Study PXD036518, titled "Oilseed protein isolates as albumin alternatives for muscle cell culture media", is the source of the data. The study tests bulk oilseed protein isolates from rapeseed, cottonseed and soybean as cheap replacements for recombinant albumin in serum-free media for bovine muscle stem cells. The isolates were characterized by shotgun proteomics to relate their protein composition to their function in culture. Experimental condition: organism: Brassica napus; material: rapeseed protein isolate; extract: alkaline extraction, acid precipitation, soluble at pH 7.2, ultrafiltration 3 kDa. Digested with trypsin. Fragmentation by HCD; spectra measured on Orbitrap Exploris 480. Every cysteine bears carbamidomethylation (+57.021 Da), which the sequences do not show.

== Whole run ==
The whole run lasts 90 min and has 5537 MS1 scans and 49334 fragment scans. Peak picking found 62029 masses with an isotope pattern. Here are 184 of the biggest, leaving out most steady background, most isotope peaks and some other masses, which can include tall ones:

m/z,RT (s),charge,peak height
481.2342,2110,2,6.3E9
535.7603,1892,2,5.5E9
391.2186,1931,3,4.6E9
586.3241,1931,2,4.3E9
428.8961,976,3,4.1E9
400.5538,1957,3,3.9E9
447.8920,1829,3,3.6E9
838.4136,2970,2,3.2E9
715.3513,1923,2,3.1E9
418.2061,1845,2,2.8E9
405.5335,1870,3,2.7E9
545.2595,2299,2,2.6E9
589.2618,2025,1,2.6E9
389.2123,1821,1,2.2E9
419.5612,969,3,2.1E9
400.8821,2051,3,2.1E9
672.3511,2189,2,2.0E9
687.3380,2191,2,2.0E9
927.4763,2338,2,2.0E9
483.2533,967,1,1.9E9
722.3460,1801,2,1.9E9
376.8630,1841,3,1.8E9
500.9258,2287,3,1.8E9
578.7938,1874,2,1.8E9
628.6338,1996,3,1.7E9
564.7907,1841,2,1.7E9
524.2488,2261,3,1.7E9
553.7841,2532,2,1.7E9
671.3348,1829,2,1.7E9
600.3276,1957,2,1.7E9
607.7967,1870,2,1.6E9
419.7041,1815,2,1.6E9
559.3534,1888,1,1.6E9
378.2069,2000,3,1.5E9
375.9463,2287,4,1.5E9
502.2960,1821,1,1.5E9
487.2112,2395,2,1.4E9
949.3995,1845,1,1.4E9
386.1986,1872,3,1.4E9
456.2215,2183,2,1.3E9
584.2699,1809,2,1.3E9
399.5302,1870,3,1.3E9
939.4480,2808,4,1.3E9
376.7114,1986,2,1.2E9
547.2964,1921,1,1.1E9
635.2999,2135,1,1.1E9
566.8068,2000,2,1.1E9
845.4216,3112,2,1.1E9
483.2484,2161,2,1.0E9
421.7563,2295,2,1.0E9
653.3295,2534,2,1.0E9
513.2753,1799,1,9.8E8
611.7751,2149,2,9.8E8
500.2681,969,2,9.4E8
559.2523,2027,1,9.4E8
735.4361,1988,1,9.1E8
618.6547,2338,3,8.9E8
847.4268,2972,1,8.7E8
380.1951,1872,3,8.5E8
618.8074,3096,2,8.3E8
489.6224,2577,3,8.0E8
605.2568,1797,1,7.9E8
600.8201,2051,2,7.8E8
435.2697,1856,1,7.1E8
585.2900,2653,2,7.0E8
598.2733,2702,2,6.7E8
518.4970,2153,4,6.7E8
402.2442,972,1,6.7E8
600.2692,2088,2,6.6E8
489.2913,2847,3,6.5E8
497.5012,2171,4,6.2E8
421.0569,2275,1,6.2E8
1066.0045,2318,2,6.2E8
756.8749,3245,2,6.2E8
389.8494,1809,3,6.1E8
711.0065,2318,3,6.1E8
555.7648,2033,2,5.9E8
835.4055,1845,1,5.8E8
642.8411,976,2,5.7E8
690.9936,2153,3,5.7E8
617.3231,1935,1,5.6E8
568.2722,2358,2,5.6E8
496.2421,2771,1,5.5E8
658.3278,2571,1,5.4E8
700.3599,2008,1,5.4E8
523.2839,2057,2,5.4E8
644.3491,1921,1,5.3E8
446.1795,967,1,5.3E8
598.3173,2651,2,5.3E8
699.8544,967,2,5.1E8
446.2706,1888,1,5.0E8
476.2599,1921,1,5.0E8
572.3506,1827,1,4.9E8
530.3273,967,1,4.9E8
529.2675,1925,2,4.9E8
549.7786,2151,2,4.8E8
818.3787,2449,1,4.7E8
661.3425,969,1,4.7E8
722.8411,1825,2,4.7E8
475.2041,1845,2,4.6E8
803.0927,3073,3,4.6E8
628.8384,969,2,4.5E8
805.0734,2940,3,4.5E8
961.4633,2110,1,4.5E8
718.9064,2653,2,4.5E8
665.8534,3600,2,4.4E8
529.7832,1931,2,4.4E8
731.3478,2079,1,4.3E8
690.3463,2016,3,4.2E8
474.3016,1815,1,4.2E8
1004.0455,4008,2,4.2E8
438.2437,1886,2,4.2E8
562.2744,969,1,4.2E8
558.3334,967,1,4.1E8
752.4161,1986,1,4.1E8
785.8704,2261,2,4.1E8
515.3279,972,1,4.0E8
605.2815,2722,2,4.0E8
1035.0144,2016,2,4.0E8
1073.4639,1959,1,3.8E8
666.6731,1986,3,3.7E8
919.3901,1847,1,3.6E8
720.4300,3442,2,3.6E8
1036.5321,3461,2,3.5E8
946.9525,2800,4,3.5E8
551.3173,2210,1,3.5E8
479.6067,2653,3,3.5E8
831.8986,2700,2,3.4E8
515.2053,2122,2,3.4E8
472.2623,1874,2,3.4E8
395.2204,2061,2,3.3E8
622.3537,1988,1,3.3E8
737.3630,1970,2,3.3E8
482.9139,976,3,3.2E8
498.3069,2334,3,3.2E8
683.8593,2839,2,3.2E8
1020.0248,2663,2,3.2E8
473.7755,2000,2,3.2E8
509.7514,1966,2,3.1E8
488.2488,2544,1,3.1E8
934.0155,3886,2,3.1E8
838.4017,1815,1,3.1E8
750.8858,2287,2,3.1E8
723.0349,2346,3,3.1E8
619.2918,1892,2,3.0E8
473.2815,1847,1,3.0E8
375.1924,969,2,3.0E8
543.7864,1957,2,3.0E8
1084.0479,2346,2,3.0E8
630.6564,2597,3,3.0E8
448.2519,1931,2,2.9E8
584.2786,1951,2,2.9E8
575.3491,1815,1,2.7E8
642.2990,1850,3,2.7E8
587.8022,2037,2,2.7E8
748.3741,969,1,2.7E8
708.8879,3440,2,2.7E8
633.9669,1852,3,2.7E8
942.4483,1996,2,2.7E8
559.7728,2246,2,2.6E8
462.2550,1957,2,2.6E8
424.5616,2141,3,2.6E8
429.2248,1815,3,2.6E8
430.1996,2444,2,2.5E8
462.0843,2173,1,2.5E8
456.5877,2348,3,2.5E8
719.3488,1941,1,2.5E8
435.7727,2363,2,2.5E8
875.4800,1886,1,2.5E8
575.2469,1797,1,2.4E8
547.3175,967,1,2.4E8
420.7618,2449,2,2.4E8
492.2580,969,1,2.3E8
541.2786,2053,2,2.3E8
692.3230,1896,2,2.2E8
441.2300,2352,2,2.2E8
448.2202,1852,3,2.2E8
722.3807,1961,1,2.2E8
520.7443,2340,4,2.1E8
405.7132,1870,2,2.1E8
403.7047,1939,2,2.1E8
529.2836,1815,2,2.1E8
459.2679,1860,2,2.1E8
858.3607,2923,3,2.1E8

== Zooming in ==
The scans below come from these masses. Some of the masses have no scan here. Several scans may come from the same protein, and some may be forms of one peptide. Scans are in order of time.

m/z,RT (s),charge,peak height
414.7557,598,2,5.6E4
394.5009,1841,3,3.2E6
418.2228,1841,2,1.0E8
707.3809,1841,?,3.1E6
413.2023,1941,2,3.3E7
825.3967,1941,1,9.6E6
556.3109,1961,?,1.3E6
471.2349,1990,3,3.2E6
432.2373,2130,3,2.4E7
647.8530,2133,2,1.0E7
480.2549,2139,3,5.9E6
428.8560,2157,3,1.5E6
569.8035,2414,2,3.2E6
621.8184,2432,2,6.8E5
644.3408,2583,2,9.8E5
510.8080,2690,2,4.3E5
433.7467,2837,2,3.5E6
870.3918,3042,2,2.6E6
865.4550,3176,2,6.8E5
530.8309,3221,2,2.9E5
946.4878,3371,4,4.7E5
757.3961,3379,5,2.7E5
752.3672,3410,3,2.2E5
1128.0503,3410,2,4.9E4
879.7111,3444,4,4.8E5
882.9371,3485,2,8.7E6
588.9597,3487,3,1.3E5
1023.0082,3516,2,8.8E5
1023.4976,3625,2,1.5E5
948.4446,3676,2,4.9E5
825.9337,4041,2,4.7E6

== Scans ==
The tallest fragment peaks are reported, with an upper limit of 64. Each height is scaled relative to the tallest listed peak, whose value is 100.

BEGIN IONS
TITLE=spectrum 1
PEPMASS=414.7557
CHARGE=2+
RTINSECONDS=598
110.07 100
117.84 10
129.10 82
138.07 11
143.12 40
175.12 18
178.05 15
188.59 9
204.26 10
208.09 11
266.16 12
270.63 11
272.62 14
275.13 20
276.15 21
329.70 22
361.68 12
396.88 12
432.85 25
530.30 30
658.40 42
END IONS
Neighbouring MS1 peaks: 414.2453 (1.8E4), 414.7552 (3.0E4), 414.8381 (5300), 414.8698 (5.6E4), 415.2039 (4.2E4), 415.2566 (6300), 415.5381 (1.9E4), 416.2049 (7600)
Ion assignments: -
Likeliest peptide: none found

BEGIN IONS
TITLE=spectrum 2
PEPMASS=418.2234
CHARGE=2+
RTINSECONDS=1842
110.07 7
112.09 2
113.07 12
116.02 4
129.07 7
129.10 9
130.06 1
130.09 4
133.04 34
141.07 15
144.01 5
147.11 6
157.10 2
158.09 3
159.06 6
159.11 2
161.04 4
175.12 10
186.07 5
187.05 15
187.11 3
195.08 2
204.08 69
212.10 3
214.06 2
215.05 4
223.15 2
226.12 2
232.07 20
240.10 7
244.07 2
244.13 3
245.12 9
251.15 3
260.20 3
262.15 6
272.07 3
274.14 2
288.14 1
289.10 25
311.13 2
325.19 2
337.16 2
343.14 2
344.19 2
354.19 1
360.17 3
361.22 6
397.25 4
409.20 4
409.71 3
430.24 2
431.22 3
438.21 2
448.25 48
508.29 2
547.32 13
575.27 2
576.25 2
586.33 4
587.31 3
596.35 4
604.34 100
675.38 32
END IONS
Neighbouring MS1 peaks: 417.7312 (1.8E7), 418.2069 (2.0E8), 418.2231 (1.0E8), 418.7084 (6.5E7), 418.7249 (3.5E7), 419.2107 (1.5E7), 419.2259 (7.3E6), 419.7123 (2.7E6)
Ion assignments: -
Likeliest peptide: none found
Some peaks fit a peptide that may have been co-isolated: CAGVSVSR/2 at m/z 418.21, with y(1) 175.12, b(2) 232.07, y(2) 262.15, b(3) 289.10, y(3) 361.22, y(4) 448.25, y(5) 547.32, y(6) 604.34, y(7) 675.38

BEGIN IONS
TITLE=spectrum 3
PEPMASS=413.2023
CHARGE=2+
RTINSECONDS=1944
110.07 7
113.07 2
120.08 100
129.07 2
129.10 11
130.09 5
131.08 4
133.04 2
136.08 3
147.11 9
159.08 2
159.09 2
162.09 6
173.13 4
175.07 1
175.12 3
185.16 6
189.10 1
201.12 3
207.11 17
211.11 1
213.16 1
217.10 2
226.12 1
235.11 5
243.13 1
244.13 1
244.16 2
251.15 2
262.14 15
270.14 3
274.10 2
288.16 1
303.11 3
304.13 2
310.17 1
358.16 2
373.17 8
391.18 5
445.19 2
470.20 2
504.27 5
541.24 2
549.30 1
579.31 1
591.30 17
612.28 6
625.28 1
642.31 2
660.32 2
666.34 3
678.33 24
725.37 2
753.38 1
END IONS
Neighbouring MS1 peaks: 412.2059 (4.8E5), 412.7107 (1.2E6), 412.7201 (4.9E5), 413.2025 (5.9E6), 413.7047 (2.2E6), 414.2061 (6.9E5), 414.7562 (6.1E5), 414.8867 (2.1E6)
Ion assignments:
y(1) +K	147.11
y(2) +D	262.14
y(3) +E	391.18
y(4) +L	504.27
y(5) +S	591.30
y(6) +S	678.33
b(2) +FS	235.11
y(1)-H2O	129.10
y(1)-NH3	130.09
y(2)-H2O	244.13
y(3)-H2O	373.17
y(6)-H2O	660.32
b(2)-H2O	217.10
b(3)-H2O	304.13
a(2)	207.11
int SL-CO	173.13
int SS	175.07
int SL	201.12
int LE	243.13
int SSL-H2O	270.14
int SSL	288.16
int LED	358.16
int SLED	445.19
immonium F	120.08
Likeliest peptide: FSSLEDK [0.99]
From: MATH domain-containing protein (HID58_031967, A0ABQ8BWT5)

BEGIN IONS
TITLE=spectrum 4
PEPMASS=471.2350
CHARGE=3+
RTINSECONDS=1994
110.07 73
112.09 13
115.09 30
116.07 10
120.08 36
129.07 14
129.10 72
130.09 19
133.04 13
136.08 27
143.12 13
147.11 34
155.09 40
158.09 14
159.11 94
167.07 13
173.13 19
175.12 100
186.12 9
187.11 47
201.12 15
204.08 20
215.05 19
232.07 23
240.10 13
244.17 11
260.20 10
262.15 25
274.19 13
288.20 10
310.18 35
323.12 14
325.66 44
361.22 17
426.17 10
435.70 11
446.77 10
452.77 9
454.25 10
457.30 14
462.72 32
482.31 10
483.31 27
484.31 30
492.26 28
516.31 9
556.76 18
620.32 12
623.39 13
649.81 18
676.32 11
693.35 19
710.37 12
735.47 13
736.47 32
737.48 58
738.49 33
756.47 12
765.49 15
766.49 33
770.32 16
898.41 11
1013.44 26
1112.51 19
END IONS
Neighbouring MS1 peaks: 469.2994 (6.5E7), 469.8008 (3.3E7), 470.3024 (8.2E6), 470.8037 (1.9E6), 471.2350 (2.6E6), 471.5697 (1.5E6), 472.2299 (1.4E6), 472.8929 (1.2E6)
Ion assignments:
y(1) +K	147.11
y(2) +Y	310.18
y(6)	770.32
y(7) +K	898.41
y(8) +D	1013.44
y(9) +V	1112.51
y(9)++	556.76
y(11)++ +SV	649.81
b(2) +IS	201.12
y(1)-H2O	129.10
y(1)-NH3	130.09
a(2)	173.13
immonium Y	136.08
Likeliest peptide: ISVVDKESEDYK [0.99]
From: Poly [ADP-ribose] polymerase (DARMORV10_A10P18350.1, A0A817B1N0)

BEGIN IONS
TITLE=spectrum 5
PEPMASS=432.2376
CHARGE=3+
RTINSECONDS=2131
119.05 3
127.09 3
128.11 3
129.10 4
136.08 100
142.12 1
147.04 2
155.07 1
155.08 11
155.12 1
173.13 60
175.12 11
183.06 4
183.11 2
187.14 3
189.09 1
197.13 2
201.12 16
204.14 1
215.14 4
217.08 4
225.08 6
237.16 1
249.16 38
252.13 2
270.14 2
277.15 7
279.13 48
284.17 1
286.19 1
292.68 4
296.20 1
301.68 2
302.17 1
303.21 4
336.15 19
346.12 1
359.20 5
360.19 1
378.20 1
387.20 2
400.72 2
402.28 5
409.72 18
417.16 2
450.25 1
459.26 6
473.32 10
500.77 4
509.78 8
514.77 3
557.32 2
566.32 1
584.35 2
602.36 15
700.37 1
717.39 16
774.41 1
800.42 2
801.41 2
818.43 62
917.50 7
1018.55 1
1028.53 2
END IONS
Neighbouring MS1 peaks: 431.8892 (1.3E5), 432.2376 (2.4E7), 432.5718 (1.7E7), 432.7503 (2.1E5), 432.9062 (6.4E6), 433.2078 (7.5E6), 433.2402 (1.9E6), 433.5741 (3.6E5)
Ion assignments:
y(1) +R	175.12
y(2) +K	303.21
y(3) +V	402.28
y(4) +A	473.32
y(4)++	237.16
y(5) +E	602.36
y(5)++	301.68
y(6) +D	717.39
y(6)++	359.20
y(7) +T	818.43
y(7)++	409.72
y(8) +V	917.50
y(8)++	459.26
y(9) +T	1018.55
y(9)++	509.78
y(10)++ +L	566.32
b(2) +YL	277.15
b(3) +T	378.20
y(2)-NH3	286.19
y(5)-H2O	584.35
y(5)-H2O++	292.68
y(6)-NH3	700.37
y(7)-H2O	800.42
y(7)-NH3	801.41
y(7)-H2O++	400.72
y(8)-H2O++	450.25
y(9)-H2O++	500.77
y(10)-H2O++	557.32
b(3)-H2O	360.19
a(2)	249.16
int TV-CO	173.13
int TV-H2O	183.11
int LT-CO	187.14
int TD-CO	189.09
int LT-H2O	197.13
int TV	201.12
int LT	215.14
int TD	217.08
int TVT	302.17
int TDE	346.12
int TDEA	417.16
immonium Y	136.08
Likeliest peptide: YLTVTDEAVKR [0.99]
From: MATH domain-containing protein (HID58_031967, A0ABQ8BWT5)

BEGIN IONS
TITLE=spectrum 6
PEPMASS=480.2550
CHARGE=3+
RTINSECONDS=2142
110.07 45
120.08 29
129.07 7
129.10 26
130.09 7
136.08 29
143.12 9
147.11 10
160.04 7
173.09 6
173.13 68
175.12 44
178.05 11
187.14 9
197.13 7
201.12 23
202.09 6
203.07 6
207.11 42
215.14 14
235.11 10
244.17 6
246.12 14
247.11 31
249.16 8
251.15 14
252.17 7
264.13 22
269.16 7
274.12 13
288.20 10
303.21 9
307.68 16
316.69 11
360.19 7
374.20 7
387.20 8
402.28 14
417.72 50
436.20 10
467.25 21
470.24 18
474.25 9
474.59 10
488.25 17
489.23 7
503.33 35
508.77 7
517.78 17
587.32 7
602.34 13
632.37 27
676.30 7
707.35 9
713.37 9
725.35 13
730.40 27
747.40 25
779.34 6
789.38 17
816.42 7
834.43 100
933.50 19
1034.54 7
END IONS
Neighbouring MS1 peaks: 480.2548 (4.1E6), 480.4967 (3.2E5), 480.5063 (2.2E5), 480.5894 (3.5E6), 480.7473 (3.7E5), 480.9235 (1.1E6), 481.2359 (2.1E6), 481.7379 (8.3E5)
Ion assignments:
y(1) +R	175.12
y(2) +K	303.21
y(3) +V	402.28
y(4) +T	503.33
y(4)++	252.17
y(5) +E	632.37
y(5)++	316.69
y(6) +D	747.40
y(6)++	374.20
y(7) +S	834.43
y(7)++	417.72
y(8) +V	933.50
y(8)++	467.25
y(9) +T	1034.54
y(9)++	517.78
y(5)-H2O++	307.68
y(7)-H2O	816.42
y(9)-H2O++	508.77
b(2)-H2O	274.12
b(3)-H2O	387.20
b(4)-H2O	488.25
b(4)-NH3	489.23
b(5)-H2O	587.32
b(7)-H2O	789.38
a(2)	264.13
precursor-H2O+++	474.25
int TV-CO	173.13
int LT-CO	187.14
int LT-H2O	197.13
int TV	201.12
int SD	203.07
int LT	215.14
immonium Y	136.08
precursor-H2O+++ isotope	474.59
Likeliest peptide: QYLTVSDETVKR [0.99]
From: MATH domain-containing protein (HID58_031967, A0ABQ8BWT5)

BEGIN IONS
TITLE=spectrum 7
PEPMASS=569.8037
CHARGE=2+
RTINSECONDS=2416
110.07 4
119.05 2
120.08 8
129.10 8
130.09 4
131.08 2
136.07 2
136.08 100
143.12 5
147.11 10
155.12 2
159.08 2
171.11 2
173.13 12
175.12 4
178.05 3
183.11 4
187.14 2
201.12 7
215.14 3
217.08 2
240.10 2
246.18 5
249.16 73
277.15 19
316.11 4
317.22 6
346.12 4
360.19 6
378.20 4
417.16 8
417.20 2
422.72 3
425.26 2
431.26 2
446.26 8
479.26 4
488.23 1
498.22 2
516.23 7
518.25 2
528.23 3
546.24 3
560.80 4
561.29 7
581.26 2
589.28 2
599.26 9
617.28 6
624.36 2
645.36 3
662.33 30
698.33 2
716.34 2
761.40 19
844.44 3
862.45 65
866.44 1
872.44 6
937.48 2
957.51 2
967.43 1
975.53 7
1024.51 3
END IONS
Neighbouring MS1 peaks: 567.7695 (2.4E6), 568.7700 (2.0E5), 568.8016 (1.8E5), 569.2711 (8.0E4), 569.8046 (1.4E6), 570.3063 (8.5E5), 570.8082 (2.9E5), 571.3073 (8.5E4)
Relative to scan 5, this peptide measures about 156.10 Da lighter. The peaks in common include that scan's b(2) and b(3). Moved by the same mass: scan 5's y(2) to 147.11 (y(1) here), y(3) to 246.18 (y(2) here), y(4) to 317.22 (y(3) here), y(5) to 446.26 (y(4) here), y(6) to 561.29 (y(5) here).
Ion assignments:
y(1) +K	147.11
y(2) +V	246.18
y(3) +A	317.22
y(4) +E	446.26
y(5) +D	561.29
y(6) +T	662.33
y(7) +V	761.40
y(8) +T	862.45
y(9) +L	975.53
b(2) +YL	277.15
b(3) +T	378.20
y(1)-H2O	129.10
y(1)-NH3	130.09
y(8)-H2O	844.44
y(8)-H2O++	422.72
y(9)-H2O	957.51
y(9)-H2O++	479.26
b(3)-H2O	360.19
a(2)	249.16
precursor-H2O++	560.80
int AV-CO	143.12
int AV	171.11
int TV-CO	173.13
int TV-H2O	183.11
int LT-CO	187.14
int TV	201.12
int LT	215.14
int TD	217.08
int DEA	316.11
int TDE	346.12
int TDEA	417.16
int TVTD	417.20
immonium Y	136.08
Likeliest peptide: YLTVTDEAVK [0.99]
From: MATH domain-containing protein (HID58_031967, A0ABQ8BWT5)

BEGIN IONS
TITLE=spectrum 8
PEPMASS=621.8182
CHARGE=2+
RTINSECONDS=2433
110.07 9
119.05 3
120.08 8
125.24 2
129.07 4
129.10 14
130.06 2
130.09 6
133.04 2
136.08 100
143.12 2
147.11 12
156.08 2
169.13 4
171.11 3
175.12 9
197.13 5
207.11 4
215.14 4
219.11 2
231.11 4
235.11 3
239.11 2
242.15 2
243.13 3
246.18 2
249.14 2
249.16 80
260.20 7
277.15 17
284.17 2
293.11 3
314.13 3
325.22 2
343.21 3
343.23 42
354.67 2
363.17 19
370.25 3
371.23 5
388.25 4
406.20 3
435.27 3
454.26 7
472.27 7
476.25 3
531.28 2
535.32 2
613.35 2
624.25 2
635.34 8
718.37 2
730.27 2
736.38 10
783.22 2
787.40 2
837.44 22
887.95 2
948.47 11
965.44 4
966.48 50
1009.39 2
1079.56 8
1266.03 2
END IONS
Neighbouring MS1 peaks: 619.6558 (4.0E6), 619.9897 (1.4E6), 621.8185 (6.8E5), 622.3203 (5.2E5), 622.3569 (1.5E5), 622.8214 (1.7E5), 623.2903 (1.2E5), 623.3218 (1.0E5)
Ion assignments:
y(1) +K	147.11
y(2) +V	246.18
y(3) +P	343.23
y(4) +E	472.27
y(5) +Y	635.34
y(6) +T	736.38
y(7) +T	837.44
y(8) +E	966.48
y(9) +L	1079.56
b(2) +YL	277.15
b(3) +E	406.20
y(1)-H2O	129.10
y(1)-NH3	130.09
y(3)-H2O	325.22
y(4)-H2O	454.26
y(6)-H2O	718.37
y(8)-H2O	948.47
y(9)-H2O++	531.28
a(2)	249.16
int PV-CO	169.13
int PV	197.13
int LE-CO	215.14
int LE	243.13
int YE	293.11
immonium Y	136.08
Likeliest peptide: YLETTYEPVK [0.99]
From: Poly [ADP-ribose] polymerase (DARMORV10_A10P18350.1, A0A817B1N0)

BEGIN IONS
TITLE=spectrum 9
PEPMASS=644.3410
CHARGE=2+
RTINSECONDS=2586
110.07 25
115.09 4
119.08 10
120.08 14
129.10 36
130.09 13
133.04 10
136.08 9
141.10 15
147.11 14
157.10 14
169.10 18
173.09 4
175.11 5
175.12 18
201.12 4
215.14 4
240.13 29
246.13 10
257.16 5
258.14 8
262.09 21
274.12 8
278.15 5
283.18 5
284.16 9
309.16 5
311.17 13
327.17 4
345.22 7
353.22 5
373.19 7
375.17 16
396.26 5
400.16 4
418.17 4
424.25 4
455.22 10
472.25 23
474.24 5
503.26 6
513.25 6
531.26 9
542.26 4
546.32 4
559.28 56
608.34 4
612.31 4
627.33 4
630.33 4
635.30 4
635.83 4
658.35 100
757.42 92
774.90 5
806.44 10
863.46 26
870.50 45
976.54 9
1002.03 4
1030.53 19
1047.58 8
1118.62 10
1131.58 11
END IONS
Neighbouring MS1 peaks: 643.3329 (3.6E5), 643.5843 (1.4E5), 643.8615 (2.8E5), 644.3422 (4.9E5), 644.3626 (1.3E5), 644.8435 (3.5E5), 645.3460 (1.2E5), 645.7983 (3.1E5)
Ion assignments:
y(1) +R	175.12
y(4) +PAE	472.25
y(5) +S	559.28
y(6) +V	658.35
y(7) +V	757.42
y(8) +L	870.50
y(9) +C	1030.53
y(10) +T	1131.58
b(2) +GV	157.10
b(3) +T	258.14
b(4) +C	418.17
b(5) +L	531.26
b(6) +V	630.33
y(4)-NH3	455.22
y(5)-NH3	542.26
b(3)-H2O	240.13
b(4)-H2O	400.16
b(5)-H2O	513.25
b(6)-H2O	612.31
a(2)	129.10
a(5)	503.26
precursor-NH3++	635.83
int VT	201.12
int CL-CO	246.13
int TC	262.09
int CL	274.12
int VSP	284.16
int CLV	373.19
int TCL	375.17
int VTCL	474.24
immonium C(cam)	133.04
Likeliest peptide: GVTCLVVSPAER [0.99]
From: Poly [ADP-ribose] polymerase (DARMORV10_A10P18350.1, A0A817B1N0)
Likely interfering peptide: APAALGPYSQAIK/2 at m/z 643.86, with y(1) 147.11, b(2) 169.10, b(4) 311.17, b(5) 424.25, y(5) 546.32, y(7) 806.44, y(8) 863.46, y(9) 976.54, y(10) 1047.58, y(11) 1118.62

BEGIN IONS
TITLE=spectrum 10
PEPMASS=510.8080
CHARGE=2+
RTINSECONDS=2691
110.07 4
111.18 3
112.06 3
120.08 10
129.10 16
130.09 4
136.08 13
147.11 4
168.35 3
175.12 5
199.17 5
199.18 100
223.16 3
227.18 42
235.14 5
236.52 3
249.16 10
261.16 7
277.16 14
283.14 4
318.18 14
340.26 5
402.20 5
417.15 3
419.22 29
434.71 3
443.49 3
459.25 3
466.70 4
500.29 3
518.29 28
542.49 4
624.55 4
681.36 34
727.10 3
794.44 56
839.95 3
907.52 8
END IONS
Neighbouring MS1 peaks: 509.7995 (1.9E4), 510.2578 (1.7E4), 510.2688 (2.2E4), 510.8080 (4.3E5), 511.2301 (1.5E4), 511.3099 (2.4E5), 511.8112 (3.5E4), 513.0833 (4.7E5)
Ion assignments:
y(1) +K	147.11
y(2) +N	261.16
y(3) +G	318.18
y(4) +T	419.22
y(5) +V	518.29
y(6) +Y	681.36
y(7) +L	794.44
y(8) +I	907.52
b(2) +LI	227.18
b(3) +L	340.26
y(1)-H2O	129.10
y(1)-NH3	130.09
y(4)-NH3	402.20
y(5)-H2O	500.29
a(2)	199.18
int LY-CO	249.16
int LY	277.16
immonium Y	136.08
Likeliest peptide: LILYVTGNK [0.99]
From: MATH domain-containing protein (HID58_031967, A0ABQ8BWT5)

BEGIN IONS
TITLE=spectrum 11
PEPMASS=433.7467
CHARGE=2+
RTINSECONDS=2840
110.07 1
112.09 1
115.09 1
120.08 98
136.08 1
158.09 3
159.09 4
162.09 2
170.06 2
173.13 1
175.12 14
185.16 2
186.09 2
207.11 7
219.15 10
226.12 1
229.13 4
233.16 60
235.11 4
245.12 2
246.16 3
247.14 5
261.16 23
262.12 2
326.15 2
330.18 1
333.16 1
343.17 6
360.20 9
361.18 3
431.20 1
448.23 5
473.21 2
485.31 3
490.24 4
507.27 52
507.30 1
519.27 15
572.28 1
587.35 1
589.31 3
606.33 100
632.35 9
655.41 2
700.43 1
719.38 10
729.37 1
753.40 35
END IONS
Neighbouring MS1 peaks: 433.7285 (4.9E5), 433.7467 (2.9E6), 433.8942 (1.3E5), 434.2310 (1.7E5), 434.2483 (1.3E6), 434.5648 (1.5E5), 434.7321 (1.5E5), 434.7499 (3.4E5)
Ion assignments:
y(1) +R	175.12
y(2) +A	246.16
y(3) +N	360.20
y(4) +F	507.27
y(5) +V	606.33
y(6) +F	753.40
b(2) +LF	261.16
y(1)-NH3	158.09
y(2)-NH3	229.13
y(3)-NH3	343.17
y(4)-NH3	490.24
y(5)-NH3	589.31
a(2)	233.16
int NA	186.09
int FV-CO	219.15
int FV	247.14
int FN	262.12
int FNA	333.16
int VFN	361.18
immonium R-NH3	112.09
immonium F	120.08
Likeliest peptide: LFVFNAR [0.99]
From: MATH domain-containing protein (HID58_031967, A0ABQ8BWT5)

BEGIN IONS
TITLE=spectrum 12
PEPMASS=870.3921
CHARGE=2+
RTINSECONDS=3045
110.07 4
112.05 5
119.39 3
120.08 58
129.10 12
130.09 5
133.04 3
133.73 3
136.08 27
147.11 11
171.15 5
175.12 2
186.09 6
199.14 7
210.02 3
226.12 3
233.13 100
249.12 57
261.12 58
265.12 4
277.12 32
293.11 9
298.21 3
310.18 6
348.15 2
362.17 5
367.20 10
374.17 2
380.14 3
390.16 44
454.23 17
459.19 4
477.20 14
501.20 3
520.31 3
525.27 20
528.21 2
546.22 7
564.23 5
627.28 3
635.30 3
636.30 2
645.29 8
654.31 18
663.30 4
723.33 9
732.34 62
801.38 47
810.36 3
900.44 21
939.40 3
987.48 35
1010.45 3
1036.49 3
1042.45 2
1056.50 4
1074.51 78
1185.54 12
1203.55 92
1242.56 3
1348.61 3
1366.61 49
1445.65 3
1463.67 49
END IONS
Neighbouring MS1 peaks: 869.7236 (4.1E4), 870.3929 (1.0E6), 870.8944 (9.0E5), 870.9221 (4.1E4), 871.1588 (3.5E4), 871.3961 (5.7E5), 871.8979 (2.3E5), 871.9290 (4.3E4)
Ion assignments:
y(1) +K	147.11
y(2) +Y	310.18
y(3) +G	367.20
y(4) +S	454.23
y(5) +A	525.27
y(6) +E	654.31
y(7) +F	801.38
y(8) +V	900.44
y(9) +S	987.48
y(10) +S	1074.51
y(11) +E	1203.55
y(12) +Y	1366.61
y(13) +P	1463.67
y(13)++	732.34
b(2) +FE	277.12
b(3) +P	374.17
b(8)	939.40
y(1)-H2O	129.10
y(1)-NH3	130.09
y(6)-H2O	636.30
y(10)-H2O	1056.50
y(11)-H2O	1185.54
y(12)-H2O	1348.61
y(13)-H2O	1445.65
y(13)-H2O++	723.33
a(2)	249.12
int PY-CO	233.13
int PY	261.12
int YE-CO	265.12
int YE	293.11
int FEA	348.15
int YES	380.14
int EPY	390.16
int PYES	477.20
int PYESS	564.23
int PYESSV	663.30
immonium F	120.08
immonium Y	136.08
Likeliest peptide: FEPYESSVFEASGYK [0.99]
From: MATH domain-containing protein (HID58_031967, A0ABQ8BWT5)

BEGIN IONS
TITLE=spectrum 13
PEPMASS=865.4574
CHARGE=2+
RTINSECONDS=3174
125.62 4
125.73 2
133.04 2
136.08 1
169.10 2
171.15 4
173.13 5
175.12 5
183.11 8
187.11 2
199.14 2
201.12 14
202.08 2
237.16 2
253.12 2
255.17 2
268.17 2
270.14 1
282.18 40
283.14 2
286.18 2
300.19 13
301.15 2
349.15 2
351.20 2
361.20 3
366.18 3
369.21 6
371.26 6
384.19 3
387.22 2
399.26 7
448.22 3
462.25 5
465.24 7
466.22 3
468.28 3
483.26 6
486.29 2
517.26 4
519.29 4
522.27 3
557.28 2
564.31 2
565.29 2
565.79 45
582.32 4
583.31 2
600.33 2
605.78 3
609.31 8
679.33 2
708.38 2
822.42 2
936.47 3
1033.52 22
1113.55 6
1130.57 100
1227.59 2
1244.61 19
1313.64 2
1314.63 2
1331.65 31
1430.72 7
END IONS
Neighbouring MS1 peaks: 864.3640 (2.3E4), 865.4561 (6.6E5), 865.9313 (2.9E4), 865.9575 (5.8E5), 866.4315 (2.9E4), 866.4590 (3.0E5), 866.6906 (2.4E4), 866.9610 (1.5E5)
Ion assignments:
y(1) +R	175.12
y(2) +W	361.20
y(3) +T	462.25
y(4) +F	609.31
y(5) +V	708.38
y(6) +N	822.42
y(7) +N	936.47
y(8) +P	1033.52
y(8)++	517.26
y(9) +P	1130.57
y(9)++	565.79
y(10) +N	1244.61
y(11) +S	1331.65
y(12) +V	1430.72
b(2) +VT	201.12
b(3) +V	300.19
b(4) +V	399.26
b(5) +S	486.29
b(6) +N	600.33
y(9)-NH3	1113.55
y(9)-NH3++	557.28
y(10)-NH3	1227.59
y(11)-H2O	1313.64
y(11)-NH3	1314.63
b(2)-H2O	183.11
b(3)-H2O	282.18
b(5)-H2O	468.28
b(6)-H2O	582.32
b(6)-NH3	583.31
a(2)	173.13
a(4)	371.26
int VS-H2O	169.10
int VV-CO	171.15
int VS	187.11
int VV	199.14
int SN	202.08
int VVS-H2O	268.17
int VSN-H2O	283.14
int VVS	286.18
int VSN	301.15
int TVVS	387.22
int PPNNV	522.27
Likeliest peptide: VTVVSNPPNNVFTWR [0.99]
From: a variant or close relative of MATH domain-containing protein (HID58_031967, A0ABQ8BWT5)

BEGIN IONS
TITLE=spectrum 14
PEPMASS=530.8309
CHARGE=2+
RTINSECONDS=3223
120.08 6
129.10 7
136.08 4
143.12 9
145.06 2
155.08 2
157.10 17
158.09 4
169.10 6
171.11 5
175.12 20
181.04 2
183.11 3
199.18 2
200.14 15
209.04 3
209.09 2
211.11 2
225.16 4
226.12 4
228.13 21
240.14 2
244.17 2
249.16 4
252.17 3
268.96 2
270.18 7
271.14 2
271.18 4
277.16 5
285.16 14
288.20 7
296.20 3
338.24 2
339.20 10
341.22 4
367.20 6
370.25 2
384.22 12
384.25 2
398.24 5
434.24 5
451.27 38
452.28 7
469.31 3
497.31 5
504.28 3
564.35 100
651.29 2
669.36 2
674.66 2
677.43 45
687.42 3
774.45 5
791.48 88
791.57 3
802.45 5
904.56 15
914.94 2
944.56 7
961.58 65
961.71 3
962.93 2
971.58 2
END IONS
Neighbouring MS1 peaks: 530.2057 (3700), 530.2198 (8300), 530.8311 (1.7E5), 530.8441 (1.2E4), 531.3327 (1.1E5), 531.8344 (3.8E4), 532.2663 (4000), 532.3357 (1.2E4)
Ion assignments:
y(1) +R	175.12
y(2) +I	288.20
y(3) +Y	451.27
y(4) +I	564.35
y(5) +I	677.43
y(6) +N	791.48
y(7) +L	904.56
y(8) +G	961.58
b(2) +VG	157.10
b(3) +L	270.18
b(4) +N	384.22
b(5) +I	497.31
y(1)-NH3	158.09
y(2)-NH3	271.18
y(3)-NH3	434.24
y(6)-NH3	774.45
y(8)-NH3	944.56
b(3)-H2O	252.17
b(4)-NH3	367.20
a(2)	129.10
a(5)	469.31
int GL-CO	143.12
int GL	171.11
int LN-CO	200.14
int LN	228.13
int IY-CO	249.16
int IY	277.16
int GLN	285.16
int LNI	341.22
int GLNI	398.24
int NIIY	504.28
immonium Y	136.08
Likeliest peptide: VGLNIIYIR [0.99]
From: MATH domain-containing protein (HID58_031967, A0ABQ8BWT5)

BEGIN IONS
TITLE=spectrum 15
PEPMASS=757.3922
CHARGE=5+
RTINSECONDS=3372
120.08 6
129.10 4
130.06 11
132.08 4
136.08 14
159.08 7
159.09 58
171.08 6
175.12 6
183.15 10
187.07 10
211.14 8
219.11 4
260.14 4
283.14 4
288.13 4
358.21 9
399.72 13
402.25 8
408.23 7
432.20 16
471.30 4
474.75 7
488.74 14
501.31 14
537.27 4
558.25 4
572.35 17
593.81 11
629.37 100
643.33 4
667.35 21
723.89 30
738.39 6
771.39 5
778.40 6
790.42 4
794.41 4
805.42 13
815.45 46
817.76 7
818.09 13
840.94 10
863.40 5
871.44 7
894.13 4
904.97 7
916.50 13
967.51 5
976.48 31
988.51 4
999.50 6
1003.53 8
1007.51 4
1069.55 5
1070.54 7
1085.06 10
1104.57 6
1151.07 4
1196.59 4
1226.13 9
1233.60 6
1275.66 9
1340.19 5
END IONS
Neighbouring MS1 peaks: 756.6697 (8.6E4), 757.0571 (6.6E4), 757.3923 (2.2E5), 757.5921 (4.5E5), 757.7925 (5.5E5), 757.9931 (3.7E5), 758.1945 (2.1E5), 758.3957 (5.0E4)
Ion assignments:
y(1) +R	175.12
y(3) +NL	402.25
y(4) +V	501.31
y(5) +A	572.35
y(6) +G	629.37
y(7) +W	815.45
y(7)++	408.23
y(8) +T	916.50
y(9) +S	1003.53
y(10) +T	1104.57
b(2) +GE	187.07
b(6)	558.25
b(9) +PHA	863.40
b(9)++	432.20
b(10) +I	976.48
b(10)++	488.74
b(11)++ +P	537.27
b(12)++ +I	593.81
b(13)++ +F	667.35
b(14)++ +L	723.89
b(15)++ +Y	805.42
b(16)++ +A	840.94
b(17)++ +Q	904.97
b(20)++ +GFR	1085.06
b(23)++ +PNA	1226.13
b(23)+++	817.76
b(24)++ +V	1275.66
b(25)++ +E	1340.19
y(7)-NH3++	399.72
a(2)	159.08
int IP-CO	183.15
int IP	211.14
int TW-CO	260.14
int PNA	283.14
int TW	288.13
int PIF	358.21
int IPIF	471.30
immonium F	120.08
immonium Y	136.08
immonium W	159.09
b(23)+++ isotope	818.09
Likeliest peptide: GEGEGKPHAIPIFLYAQGFRPNAVETSTWGAVNLR [0.99]
From: a variant or close relative of MATH domain-containing protein (HID58_031967, A0ABQ8BWT5)

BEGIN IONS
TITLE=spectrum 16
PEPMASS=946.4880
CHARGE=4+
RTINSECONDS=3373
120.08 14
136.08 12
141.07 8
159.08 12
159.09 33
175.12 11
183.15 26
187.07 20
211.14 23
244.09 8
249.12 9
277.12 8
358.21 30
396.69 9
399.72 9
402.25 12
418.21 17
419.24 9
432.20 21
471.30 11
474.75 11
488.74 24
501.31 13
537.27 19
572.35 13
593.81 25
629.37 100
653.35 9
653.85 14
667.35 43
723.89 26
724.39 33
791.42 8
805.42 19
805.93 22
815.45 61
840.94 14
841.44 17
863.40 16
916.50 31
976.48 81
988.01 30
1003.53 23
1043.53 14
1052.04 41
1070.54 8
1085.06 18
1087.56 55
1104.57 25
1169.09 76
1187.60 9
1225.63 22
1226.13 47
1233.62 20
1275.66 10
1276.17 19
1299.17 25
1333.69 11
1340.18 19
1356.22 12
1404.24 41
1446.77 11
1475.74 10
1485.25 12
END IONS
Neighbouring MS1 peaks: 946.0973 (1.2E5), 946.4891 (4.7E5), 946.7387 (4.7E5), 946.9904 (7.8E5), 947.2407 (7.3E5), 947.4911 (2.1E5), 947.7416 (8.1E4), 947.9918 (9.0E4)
Same neutral mass as scan 15, at another charge and at about the same time. Shared peaks include scan 15's y(3), y(4), y(5), y(6), y(7), y(8), y(9) and y(10).
Ion assignments:
y(1) +R	175.12
y(3) +NL	402.25
y(4) +V	501.31
y(5) +A	572.35
y(6) +G	629.37
y(7) +W	815.45
y(8) +T	916.50
y(9) +S	1003.53
y(10) +T	1104.57
y(11) +E	1233.62
y(18)++	988.01
y(19)++ +Q	1052.04
y(20)++ +A	1087.56
y(21)++ +Y	1169.09
y(22)++ +L	1225.63
y(23)++ +F	1299.17
y(25)++ +PI	1404.24
b(2) +GE	187.07
b(3) +G	244.09
b(8)++	396.69
b(9) +A	863.40
b(9)++	432.20
b(10) +I	976.48
b(10)++	488.74
b(11)++ +P	537.27
b(12)++ +I	593.81
b(13) +F	1333.69
b(13)++	667.35
b(14) +L	1446.77
b(14)++	723.89
b(15)++ +Y	805.42
b(16)++ +A	840.94
b(20)++	1085.06
b(23)++ +PNA	1226.13
b(24)++ +V	1275.66
b(25)++ +E	1340.18
y(7)-NH3++	399.72
b(28)-H2O++	1475.74
a(2)	159.08
int IP-CO	183.15
int IP	211.14
int PIF	358.21
int PHAI	419.24
int IPIF	471.30
immonium F	120.08
immonium Y	136.08
immonium W	159.09
b(14)++ isotope	724.39
b(15)++ isotope	805.93
b(16)++ isotope	841.44
b(24)++ isotope	1276.17
Likeliest peptide: GEGEGKPHAIPIFLYAQGFRPNAVETSTWGAVNLR [0.99]
From: a variant or close relative of MATH domain-containing protein (HID58_031967, A0ABQ8BWT5)

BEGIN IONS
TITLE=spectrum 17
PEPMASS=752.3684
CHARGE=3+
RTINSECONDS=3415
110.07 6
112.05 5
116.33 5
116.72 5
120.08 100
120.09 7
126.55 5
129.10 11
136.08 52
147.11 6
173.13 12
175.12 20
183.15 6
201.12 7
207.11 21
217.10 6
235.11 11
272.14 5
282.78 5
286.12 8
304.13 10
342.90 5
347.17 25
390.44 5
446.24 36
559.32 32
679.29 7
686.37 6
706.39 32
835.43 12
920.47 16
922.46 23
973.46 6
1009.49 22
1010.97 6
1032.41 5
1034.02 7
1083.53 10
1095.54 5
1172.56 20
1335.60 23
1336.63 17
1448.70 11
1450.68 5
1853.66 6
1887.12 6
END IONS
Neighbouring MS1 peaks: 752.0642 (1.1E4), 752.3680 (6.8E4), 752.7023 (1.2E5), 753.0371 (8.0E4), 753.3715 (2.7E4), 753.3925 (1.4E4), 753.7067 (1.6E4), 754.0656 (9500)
Ion assignments:
y(1) +R	175.12
y(3) +GD	347.17
y(4) +V	446.24
y(5) +L	559.32
y(6) +F	706.39
y(7) +E	835.43
y(8) +S	922.46
y(9) +S	1009.49
y(10) +Y	1172.56
y(12) +IY	1448.70
b(2) +FS	235.11
b(6)	679.29
b(8) +KI	920.47
b(9) +Y	1083.53
y(2)-H2O	272.14
b(2)-H2O	217.10
b(3)-H2O	304.13
a(2)	207.11
int SL-CO	173.13
int SL	201.12
immonium F	120.08
immonium Y	136.08
Likeliest peptide: FSSLEDKIYYSSEFLVGDR [0.99]
From: MATH domain-containing protein (HID58_031967, A0ABQ8BWT5)

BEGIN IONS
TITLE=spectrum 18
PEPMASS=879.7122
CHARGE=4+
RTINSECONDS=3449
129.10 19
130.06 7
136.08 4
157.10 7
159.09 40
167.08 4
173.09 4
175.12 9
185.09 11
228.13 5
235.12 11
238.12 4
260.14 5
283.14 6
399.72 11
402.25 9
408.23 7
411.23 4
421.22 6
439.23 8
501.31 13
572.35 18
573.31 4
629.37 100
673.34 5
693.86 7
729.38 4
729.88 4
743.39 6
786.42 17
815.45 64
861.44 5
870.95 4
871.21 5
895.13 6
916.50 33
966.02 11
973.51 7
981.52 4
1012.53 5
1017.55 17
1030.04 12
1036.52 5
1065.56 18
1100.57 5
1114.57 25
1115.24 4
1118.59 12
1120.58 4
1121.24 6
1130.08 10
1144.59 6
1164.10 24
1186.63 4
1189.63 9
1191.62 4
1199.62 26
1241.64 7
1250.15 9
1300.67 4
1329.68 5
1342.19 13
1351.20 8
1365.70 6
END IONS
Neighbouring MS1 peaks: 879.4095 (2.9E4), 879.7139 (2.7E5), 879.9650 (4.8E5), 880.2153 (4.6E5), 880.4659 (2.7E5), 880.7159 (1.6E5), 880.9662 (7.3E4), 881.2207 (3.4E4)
Ion assignments:
y(1) +R	175.12
y(3) +NL	402.25
y(4) +V	501.31
y(5) +A	572.35
y(6) +G	629.37
y(7) +W	815.45
y(7)++	408.23
y(8) +T	916.50
y(9) +T	1017.55
y(10) +T	1118.59
y(11) +A	1189.63
y(18)++	966.02
y(19)++ +Q	1030.04
y(20)++ +A	1065.56
y(21)++ +E	1130.08
y(22)++ +L	1186.63
y(25)++ +PFN	1365.70
y(32)+++	1120.58
b(2) +GV	157.10
b(6)	439.23
b(8) +PH	673.34
b(9) +L	786.42
b(12) +PFN	1144.59
b(14)++ +LE	693.86
b(15)++ +A	729.38
b(19)++	973.51
b(22)++ +PNA	1114.57
b(22)+++	743.39
b(23)++ +V	1164.10
b(24)++ +A	1199.62
b(25)++ +T	1250.15
b(26)++ +T	1300.67
b(27)++ +T	1351.20
y(7)-NH3++	399.72
b(6)-H2O	421.22
b(11)-H2O	1012.53
b(25)-NH3++	1241.64
b(27)-H2O++	1342.19
a(2)	129.10
a(6)	411.23
int AT	173.09
int NL	228.13
int PH	235.12
int PNA	283.14
immonium W	159.09
b(15)++ isotope	729.88
Likeliest peptide: GVGPGAPHLPFNLEAQGFRPNAVATTTWGAVNLR [0.99]
From: a variant or close relative of MATH domain-containing protein (HID58_031967, A0ABQ8BWT5)

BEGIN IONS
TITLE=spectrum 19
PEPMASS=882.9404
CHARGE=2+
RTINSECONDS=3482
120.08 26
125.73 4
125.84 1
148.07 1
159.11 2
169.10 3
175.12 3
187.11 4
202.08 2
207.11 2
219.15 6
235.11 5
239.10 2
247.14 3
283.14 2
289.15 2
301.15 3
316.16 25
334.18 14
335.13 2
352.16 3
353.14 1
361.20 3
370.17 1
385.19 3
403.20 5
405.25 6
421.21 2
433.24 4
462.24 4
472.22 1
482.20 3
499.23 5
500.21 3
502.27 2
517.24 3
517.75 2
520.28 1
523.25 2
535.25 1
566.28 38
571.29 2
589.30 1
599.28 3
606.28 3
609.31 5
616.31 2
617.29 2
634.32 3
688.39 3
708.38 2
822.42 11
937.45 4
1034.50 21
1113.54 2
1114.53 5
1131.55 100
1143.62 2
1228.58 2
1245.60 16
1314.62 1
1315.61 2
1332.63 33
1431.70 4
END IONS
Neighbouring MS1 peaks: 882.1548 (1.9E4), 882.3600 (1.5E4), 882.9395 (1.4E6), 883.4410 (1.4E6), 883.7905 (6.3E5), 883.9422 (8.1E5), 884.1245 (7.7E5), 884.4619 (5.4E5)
Ion assignments:
y(1) +R	175.12
y(2) +W	361.20
y(3) +T	462.24
y(4) +F	609.31
y(5) +V	708.38
y(6) +N	822.42
y(7) +D	937.45
y(8) +P	1034.50
y(8)++	517.75
y(9) +P	1131.55
y(9)++	566.28
y(10) +N	1245.60
y(11) +S	1332.63
y(12) +V	1431.70
b(2) +VS	187.11
b(3) +F	334.18
b(4) +V	433.24
b(5) +S	520.28
b(6) +N	634.32
y(9)-H2O	1113.54
y(9)-NH3	1114.53
y(10)-NH3	1228.58
y(11)-H2O	1314.62
y(11)-NH3	1315.61
b(2)-H2O	169.10
b(3)-H2O	316.16
b(5)-H2O	502.27
b(6)-H2O	616.31
b(6)-NH3	617.29
a(2)	159.11
a(4)	405.25
int SN	202.08
int SF-CO	207.11
int FV-CO	219.15
int SF	235.11
int FV	247.14
int VSN-H2O	283.14
int VSN	301.15
int SFVS	421.21
int PPDNV	523.25
immonium F	120.08
Likeliest peptide: VSFVSNPPDNVFTWR [0.99]
From: MATH domain-containing protein (HID58_031967, A0ABQ8BWT5)

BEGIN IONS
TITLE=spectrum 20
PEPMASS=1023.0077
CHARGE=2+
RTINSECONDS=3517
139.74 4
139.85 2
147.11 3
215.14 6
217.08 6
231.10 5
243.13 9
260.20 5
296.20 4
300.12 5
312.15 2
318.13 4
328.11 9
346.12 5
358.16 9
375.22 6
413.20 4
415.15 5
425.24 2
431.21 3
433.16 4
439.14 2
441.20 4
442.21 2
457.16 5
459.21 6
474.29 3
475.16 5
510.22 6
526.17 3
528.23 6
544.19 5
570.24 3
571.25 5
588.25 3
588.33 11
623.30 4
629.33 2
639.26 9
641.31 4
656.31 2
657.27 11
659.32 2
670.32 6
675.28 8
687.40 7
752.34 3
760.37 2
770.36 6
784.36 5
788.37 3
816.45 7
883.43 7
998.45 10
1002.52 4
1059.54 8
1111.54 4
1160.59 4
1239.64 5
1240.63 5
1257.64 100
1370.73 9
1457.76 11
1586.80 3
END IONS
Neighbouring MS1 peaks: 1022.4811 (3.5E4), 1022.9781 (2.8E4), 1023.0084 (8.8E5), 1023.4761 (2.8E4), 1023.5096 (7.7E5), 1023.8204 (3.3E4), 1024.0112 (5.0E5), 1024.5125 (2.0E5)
Ion assignments:
y(1) +K	147.11
y(2) +L	260.20
y(3) +D	375.22
y(4) +V	474.29
y(5) +N	588.33
y(6) +V	687.40
y(7) +E	816.45
y(8) +W	1002.52
y(9) +G	1059.54
y(10) +T	1160.59
y(11) +P	1257.64
y(11)++	629.33
y(12) +L	1370.73
y(13) +S	1457.76
y(14) +E	1586.80
b(2) +IE	243.13
b(3) +D	358.16
b(4) +T	459.21
b(5) +E	588.25
b(6) +S	675.28
b(7) +L	788.37
y(11)-H2O	1239.64
b(4)-H2O	441.20
b(5)-H2O	570.24
b(6)-H2O	657.27
b(7)-H2O	770.36
a(2)	215.14
a(4)	431.21
a(7)	760.37
int DT	217.08
int TE	231.10
int TES-H2O	300.12
int TES	318.13
int EDT-H2O	328.11
int EDT	346.12
int DTES	433.16
int PTGW	442.21
int EDTE	475.16
int PTGWE	571.25
int PTGWEV	670.32
y(11)-H2O isotope	1240.63
Likeliest peptide: IEDTESLPTGWEVNVDLK [0.99]
From: a variant or close relative of MATH domain-containing protein (HID58_031967, A0ABQ8BWT5)

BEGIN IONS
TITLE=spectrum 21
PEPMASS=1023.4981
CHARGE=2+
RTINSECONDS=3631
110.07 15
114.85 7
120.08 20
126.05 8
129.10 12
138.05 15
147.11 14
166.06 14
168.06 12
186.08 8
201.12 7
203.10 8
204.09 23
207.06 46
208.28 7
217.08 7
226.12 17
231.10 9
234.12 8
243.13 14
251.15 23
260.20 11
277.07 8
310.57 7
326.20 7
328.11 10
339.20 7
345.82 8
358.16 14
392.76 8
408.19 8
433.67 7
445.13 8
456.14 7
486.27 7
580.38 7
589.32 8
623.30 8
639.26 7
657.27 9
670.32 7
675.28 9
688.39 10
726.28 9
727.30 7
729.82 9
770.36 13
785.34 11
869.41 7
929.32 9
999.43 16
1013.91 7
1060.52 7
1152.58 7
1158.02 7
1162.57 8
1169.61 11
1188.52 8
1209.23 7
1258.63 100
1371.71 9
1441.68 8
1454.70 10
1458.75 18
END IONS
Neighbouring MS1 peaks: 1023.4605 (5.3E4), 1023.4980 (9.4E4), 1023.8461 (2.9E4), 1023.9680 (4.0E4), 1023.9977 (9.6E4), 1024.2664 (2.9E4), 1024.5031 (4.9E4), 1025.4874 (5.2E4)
Ion assignments:
y(1) +K	147.11
y(2) +L	260.20
y(5) +DVD	589.32
y(6) +V	688.39
y(9) +GWE	1060.52
y(11) +PT	1258.63
y(12) +L	1371.71
y(13) +S	1458.75
b(2) +IE	243.13
b(3) +D	358.16
b(6) +TES	675.28
y(1)-H2O	129.10
b(6)-H2O	657.27
b(7)-H2O	770.36
int PTGWEV	670.32
Likeliest peptide: IEDTESLPTGWEVDVDLK [0.99]
From: MATH domain-containing protein (HID58_031967, A0ABQ8BWT5)

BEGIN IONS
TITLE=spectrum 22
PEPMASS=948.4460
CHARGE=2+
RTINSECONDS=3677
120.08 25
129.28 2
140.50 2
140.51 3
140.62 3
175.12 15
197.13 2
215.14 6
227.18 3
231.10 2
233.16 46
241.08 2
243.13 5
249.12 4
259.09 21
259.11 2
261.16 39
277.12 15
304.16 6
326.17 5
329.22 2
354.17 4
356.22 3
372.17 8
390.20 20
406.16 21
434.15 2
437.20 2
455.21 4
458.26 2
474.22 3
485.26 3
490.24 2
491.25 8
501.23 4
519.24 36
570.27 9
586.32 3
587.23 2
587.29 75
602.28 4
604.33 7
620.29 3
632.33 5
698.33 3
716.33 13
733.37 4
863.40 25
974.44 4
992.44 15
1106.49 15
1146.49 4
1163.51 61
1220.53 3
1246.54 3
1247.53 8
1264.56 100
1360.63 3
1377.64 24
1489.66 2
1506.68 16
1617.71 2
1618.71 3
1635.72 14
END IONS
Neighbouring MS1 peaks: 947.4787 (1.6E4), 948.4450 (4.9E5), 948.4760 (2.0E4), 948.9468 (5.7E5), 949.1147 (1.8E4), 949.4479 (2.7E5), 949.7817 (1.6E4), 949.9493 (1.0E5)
Ion assignments:
y(1) +R	175.12
y(2) +E	304.16
y(3) +W	490.24
y(4) +P	587.29
y(5) +E	716.33
y(6) +F	863.40
y(7) +E	992.44
y(8) +N	1106.49
y(9) +G	1163.51
y(10) +T	1264.56
y(11) +I	1377.64
y(12) +E	1506.68
y(13) +E	1635.72
b(2) +LF	261.16
b(3) +E	390.20
b(4) +E	519.24
b(5) +I	632.33
b(6) +T	733.37
y(4)-NH3	570.27
y(5)-H2O	698.33
y(7)-H2O	974.44
y(9)-NH3	1146.49
y(10)-H2O	1246.54
y(10)-NH3	1247.53
y(11)-NH3	1360.63
y(12)-NH3	1489.66
y(13)-H2O	1617.71
b(4)-H2O	501.23
a(2)	233.16
a(4)	491.25
a(5)	604.33
int IT-H2O	197.13
int IT	215.14
int EE-CO	231.10
int EE-H2O	241.08
int EI	243.13
int FE-CO	249.12
int EE	259.09
int FE-H2O	259.11
int FE	277.12
int EEI-H2O	354.17
int EEI	372.17
int FEE	406.16
immonium F	120.08
y(13)-H2O isotope	1618.71
Likeliest peptide: LFEEITGNEFEPWER [0.99]
From: Poly [ADP-ribose] polymerase (DARMORV10_A10P18350.1, A0A817B1N0)

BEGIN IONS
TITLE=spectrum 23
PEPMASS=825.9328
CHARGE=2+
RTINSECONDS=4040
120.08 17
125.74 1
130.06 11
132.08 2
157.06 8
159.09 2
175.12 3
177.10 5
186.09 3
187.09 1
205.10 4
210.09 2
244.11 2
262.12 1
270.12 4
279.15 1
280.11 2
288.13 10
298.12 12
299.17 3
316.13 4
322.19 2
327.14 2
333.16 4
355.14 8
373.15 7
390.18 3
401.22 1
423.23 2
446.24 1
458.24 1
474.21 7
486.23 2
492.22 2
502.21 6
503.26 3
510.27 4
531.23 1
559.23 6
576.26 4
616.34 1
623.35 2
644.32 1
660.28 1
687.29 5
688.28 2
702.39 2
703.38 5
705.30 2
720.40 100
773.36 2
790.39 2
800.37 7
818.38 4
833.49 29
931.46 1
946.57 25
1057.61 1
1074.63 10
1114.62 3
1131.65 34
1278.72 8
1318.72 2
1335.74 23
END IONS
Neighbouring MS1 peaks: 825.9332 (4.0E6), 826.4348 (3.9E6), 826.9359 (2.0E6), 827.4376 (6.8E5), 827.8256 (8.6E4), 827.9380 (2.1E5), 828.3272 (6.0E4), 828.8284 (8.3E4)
Ion assignments:
y(1) +R	175.12
y(2) +F	322.19
y(3) +T	423.23
y(4) +S	510.27
y(5) +L	623.35
y(6) +P	720.40
y(7) +I	833.49
y(8) +L	946.57
y(9) +Q	1074.63
y(10) +G	1131.65
y(11) +F	1278.72
y(12) +G	1335.74
b(2) +EW	316.13
b(3) +G	373.15
b(6) +FGQ	705.30
b(7) +L	818.38
b(8) +I	931.46
y(6)-H2O	702.39
y(6)-NH3	703.38
y(9)-NH3	1057.61
y(10)-NH3	1114.62
y(12)-NH3	1318.72
b(2)-H2O	298.12
b(3)-H2O	355.14
b(4)-H2O	502.21
b(5)-H2O	559.23
b(6)-H2O	687.29
b(7)-H2O	800.37
a(2)	288.13
a(7)	790.39
int GF-CO	177.10
int GQ	186.09
int GF	205.10
int WG	244.11
int GFG	262.12
int GQL	299.17
int FGQ	333.16
int GFGQ	390.18
int FGQL	446.24
immonium F	120.08
immonium W	159.09
Likeliest peptide: EWGFGQLIPLSTFR [0.99]
From: MATH domain-containing protein (HID58_031967, A0ABQ8BWT5)

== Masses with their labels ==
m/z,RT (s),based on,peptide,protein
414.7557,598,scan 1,unknown,-
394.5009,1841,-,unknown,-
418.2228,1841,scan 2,unknown,-
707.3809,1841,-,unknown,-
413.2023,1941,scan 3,FSSLEDK,MATH domain-containing protein (A0ABQ8BWT5)
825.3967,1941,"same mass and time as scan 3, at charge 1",FSSLEDK,MATH domain-containing protein (A0ABQ8BWT5)
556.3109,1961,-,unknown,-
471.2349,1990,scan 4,ISVVDKESEDYK,Poly [ADP-ribose] polymerase (A0A817B1N0)
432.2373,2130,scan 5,YLTVTDEAVKR,MATH domain-containing protein (A0ABQ8BWT5)
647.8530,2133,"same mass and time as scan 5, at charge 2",YLTVTDEAVKR,MATH domain-containing protein (A0ABQ8BWT5)
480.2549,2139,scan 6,QYLTVSDETVKR,MATH domain-containing protein (A0ABQ8BWT5)
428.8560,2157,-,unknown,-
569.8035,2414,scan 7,YLTVTDEAVK,MATH domain-containing protein (A0ABQ8BWT5)
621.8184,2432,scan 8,YLETTYEPVK,Poly [ADP-ribose] polymerase (A0A817B1N0)
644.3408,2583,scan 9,GVTCLVVSPAER,Poly [ADP-ribose] polymerase (A0A817B1N0)
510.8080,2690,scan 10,LILYVTGNK,MATH domain-containing protein (A0ABQ8BWT5)
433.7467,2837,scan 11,LFVFNAR,MATH domain-containing protein (A0ABQ8BWT5)
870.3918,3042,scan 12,FEPYESSVFEASGYK,MATH domain-containing protein (A0ABQ8BWT5)
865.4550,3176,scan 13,VTVVSNPPNNVFTWR,a variant or close relative of MATH domain-containing protein (A0ABQ8BWT5)
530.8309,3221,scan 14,VGLNIIYIR,MATH domain-containing protein (A0ABQ8BWT5)
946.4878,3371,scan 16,GEGEGKPHAIPIFLYAQGFRPNAVETSTWGAVNLR,a variant or close relative of MATH domain-containing protein (A0ABQ8BWT5)
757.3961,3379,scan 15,GEGEGKPHAIPIFLYAQGFRPNAVETSTWGAVNLR,a variant or close relative of MATH domain-containing protein (A0ABQ8BWT5)
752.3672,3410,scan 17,FSSLEDKIYYSSEFLVGDR,MATH domain-containing protein (A0ABQ8BWT5)
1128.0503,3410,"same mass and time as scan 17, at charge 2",FSSLEDKIYYSSEFLVGDR,MATH domain-containing protein (A0ABQ8BWT5)
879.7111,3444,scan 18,GVGPGAPHLPFNLEAQGFRPNAVATTTWGAVNLR,a variant or close relative of MATH domain-containing protein (A0ABQ8BWT5)
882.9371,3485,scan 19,VSFVSNPPDNVFTWR,MATH domain-containing protein (A0ABQ8BWT5)
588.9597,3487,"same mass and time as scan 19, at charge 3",VSFVSNPPDNVFTWR,MATH domain-containing protein (A0ABQ8BWT5)
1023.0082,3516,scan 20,IEDTESLPTGWEVNVDLK,a variant or close relative of MATH domain-containing protein (A0ABQ8BWT5)
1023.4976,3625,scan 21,IEDTESLPTGWEVDVDLK,MATH domain-containing protein (A0ABQ8BWT5)
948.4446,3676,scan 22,LFEEITGNEFEPWER,Poly [ADP-ribose] polymerase (A0A817B1N0)
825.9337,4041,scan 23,EWGFGQLIPLSTFR,MATH domain-containing protein (A0ABQ8BWT5)

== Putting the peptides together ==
- Scans 3, 5, 6, 7, 10, 11, 12, 13, 14, 15, 16, 17, 18, 19, 20, 21 and 23: 16 peptides of MATH domain-containing protein (HID58_031967, A0ABQ8BWT5) or of its close relatives.
- Scans 4, 8, 9 and 22: 4 peptides of Poly [ADP-ribose] polymerase (DARMORV10_A10P18350.1, A0A817B1N0). These scans cover residues 243-254, 418-432, 611-622 and 627-636 of its 835 residues.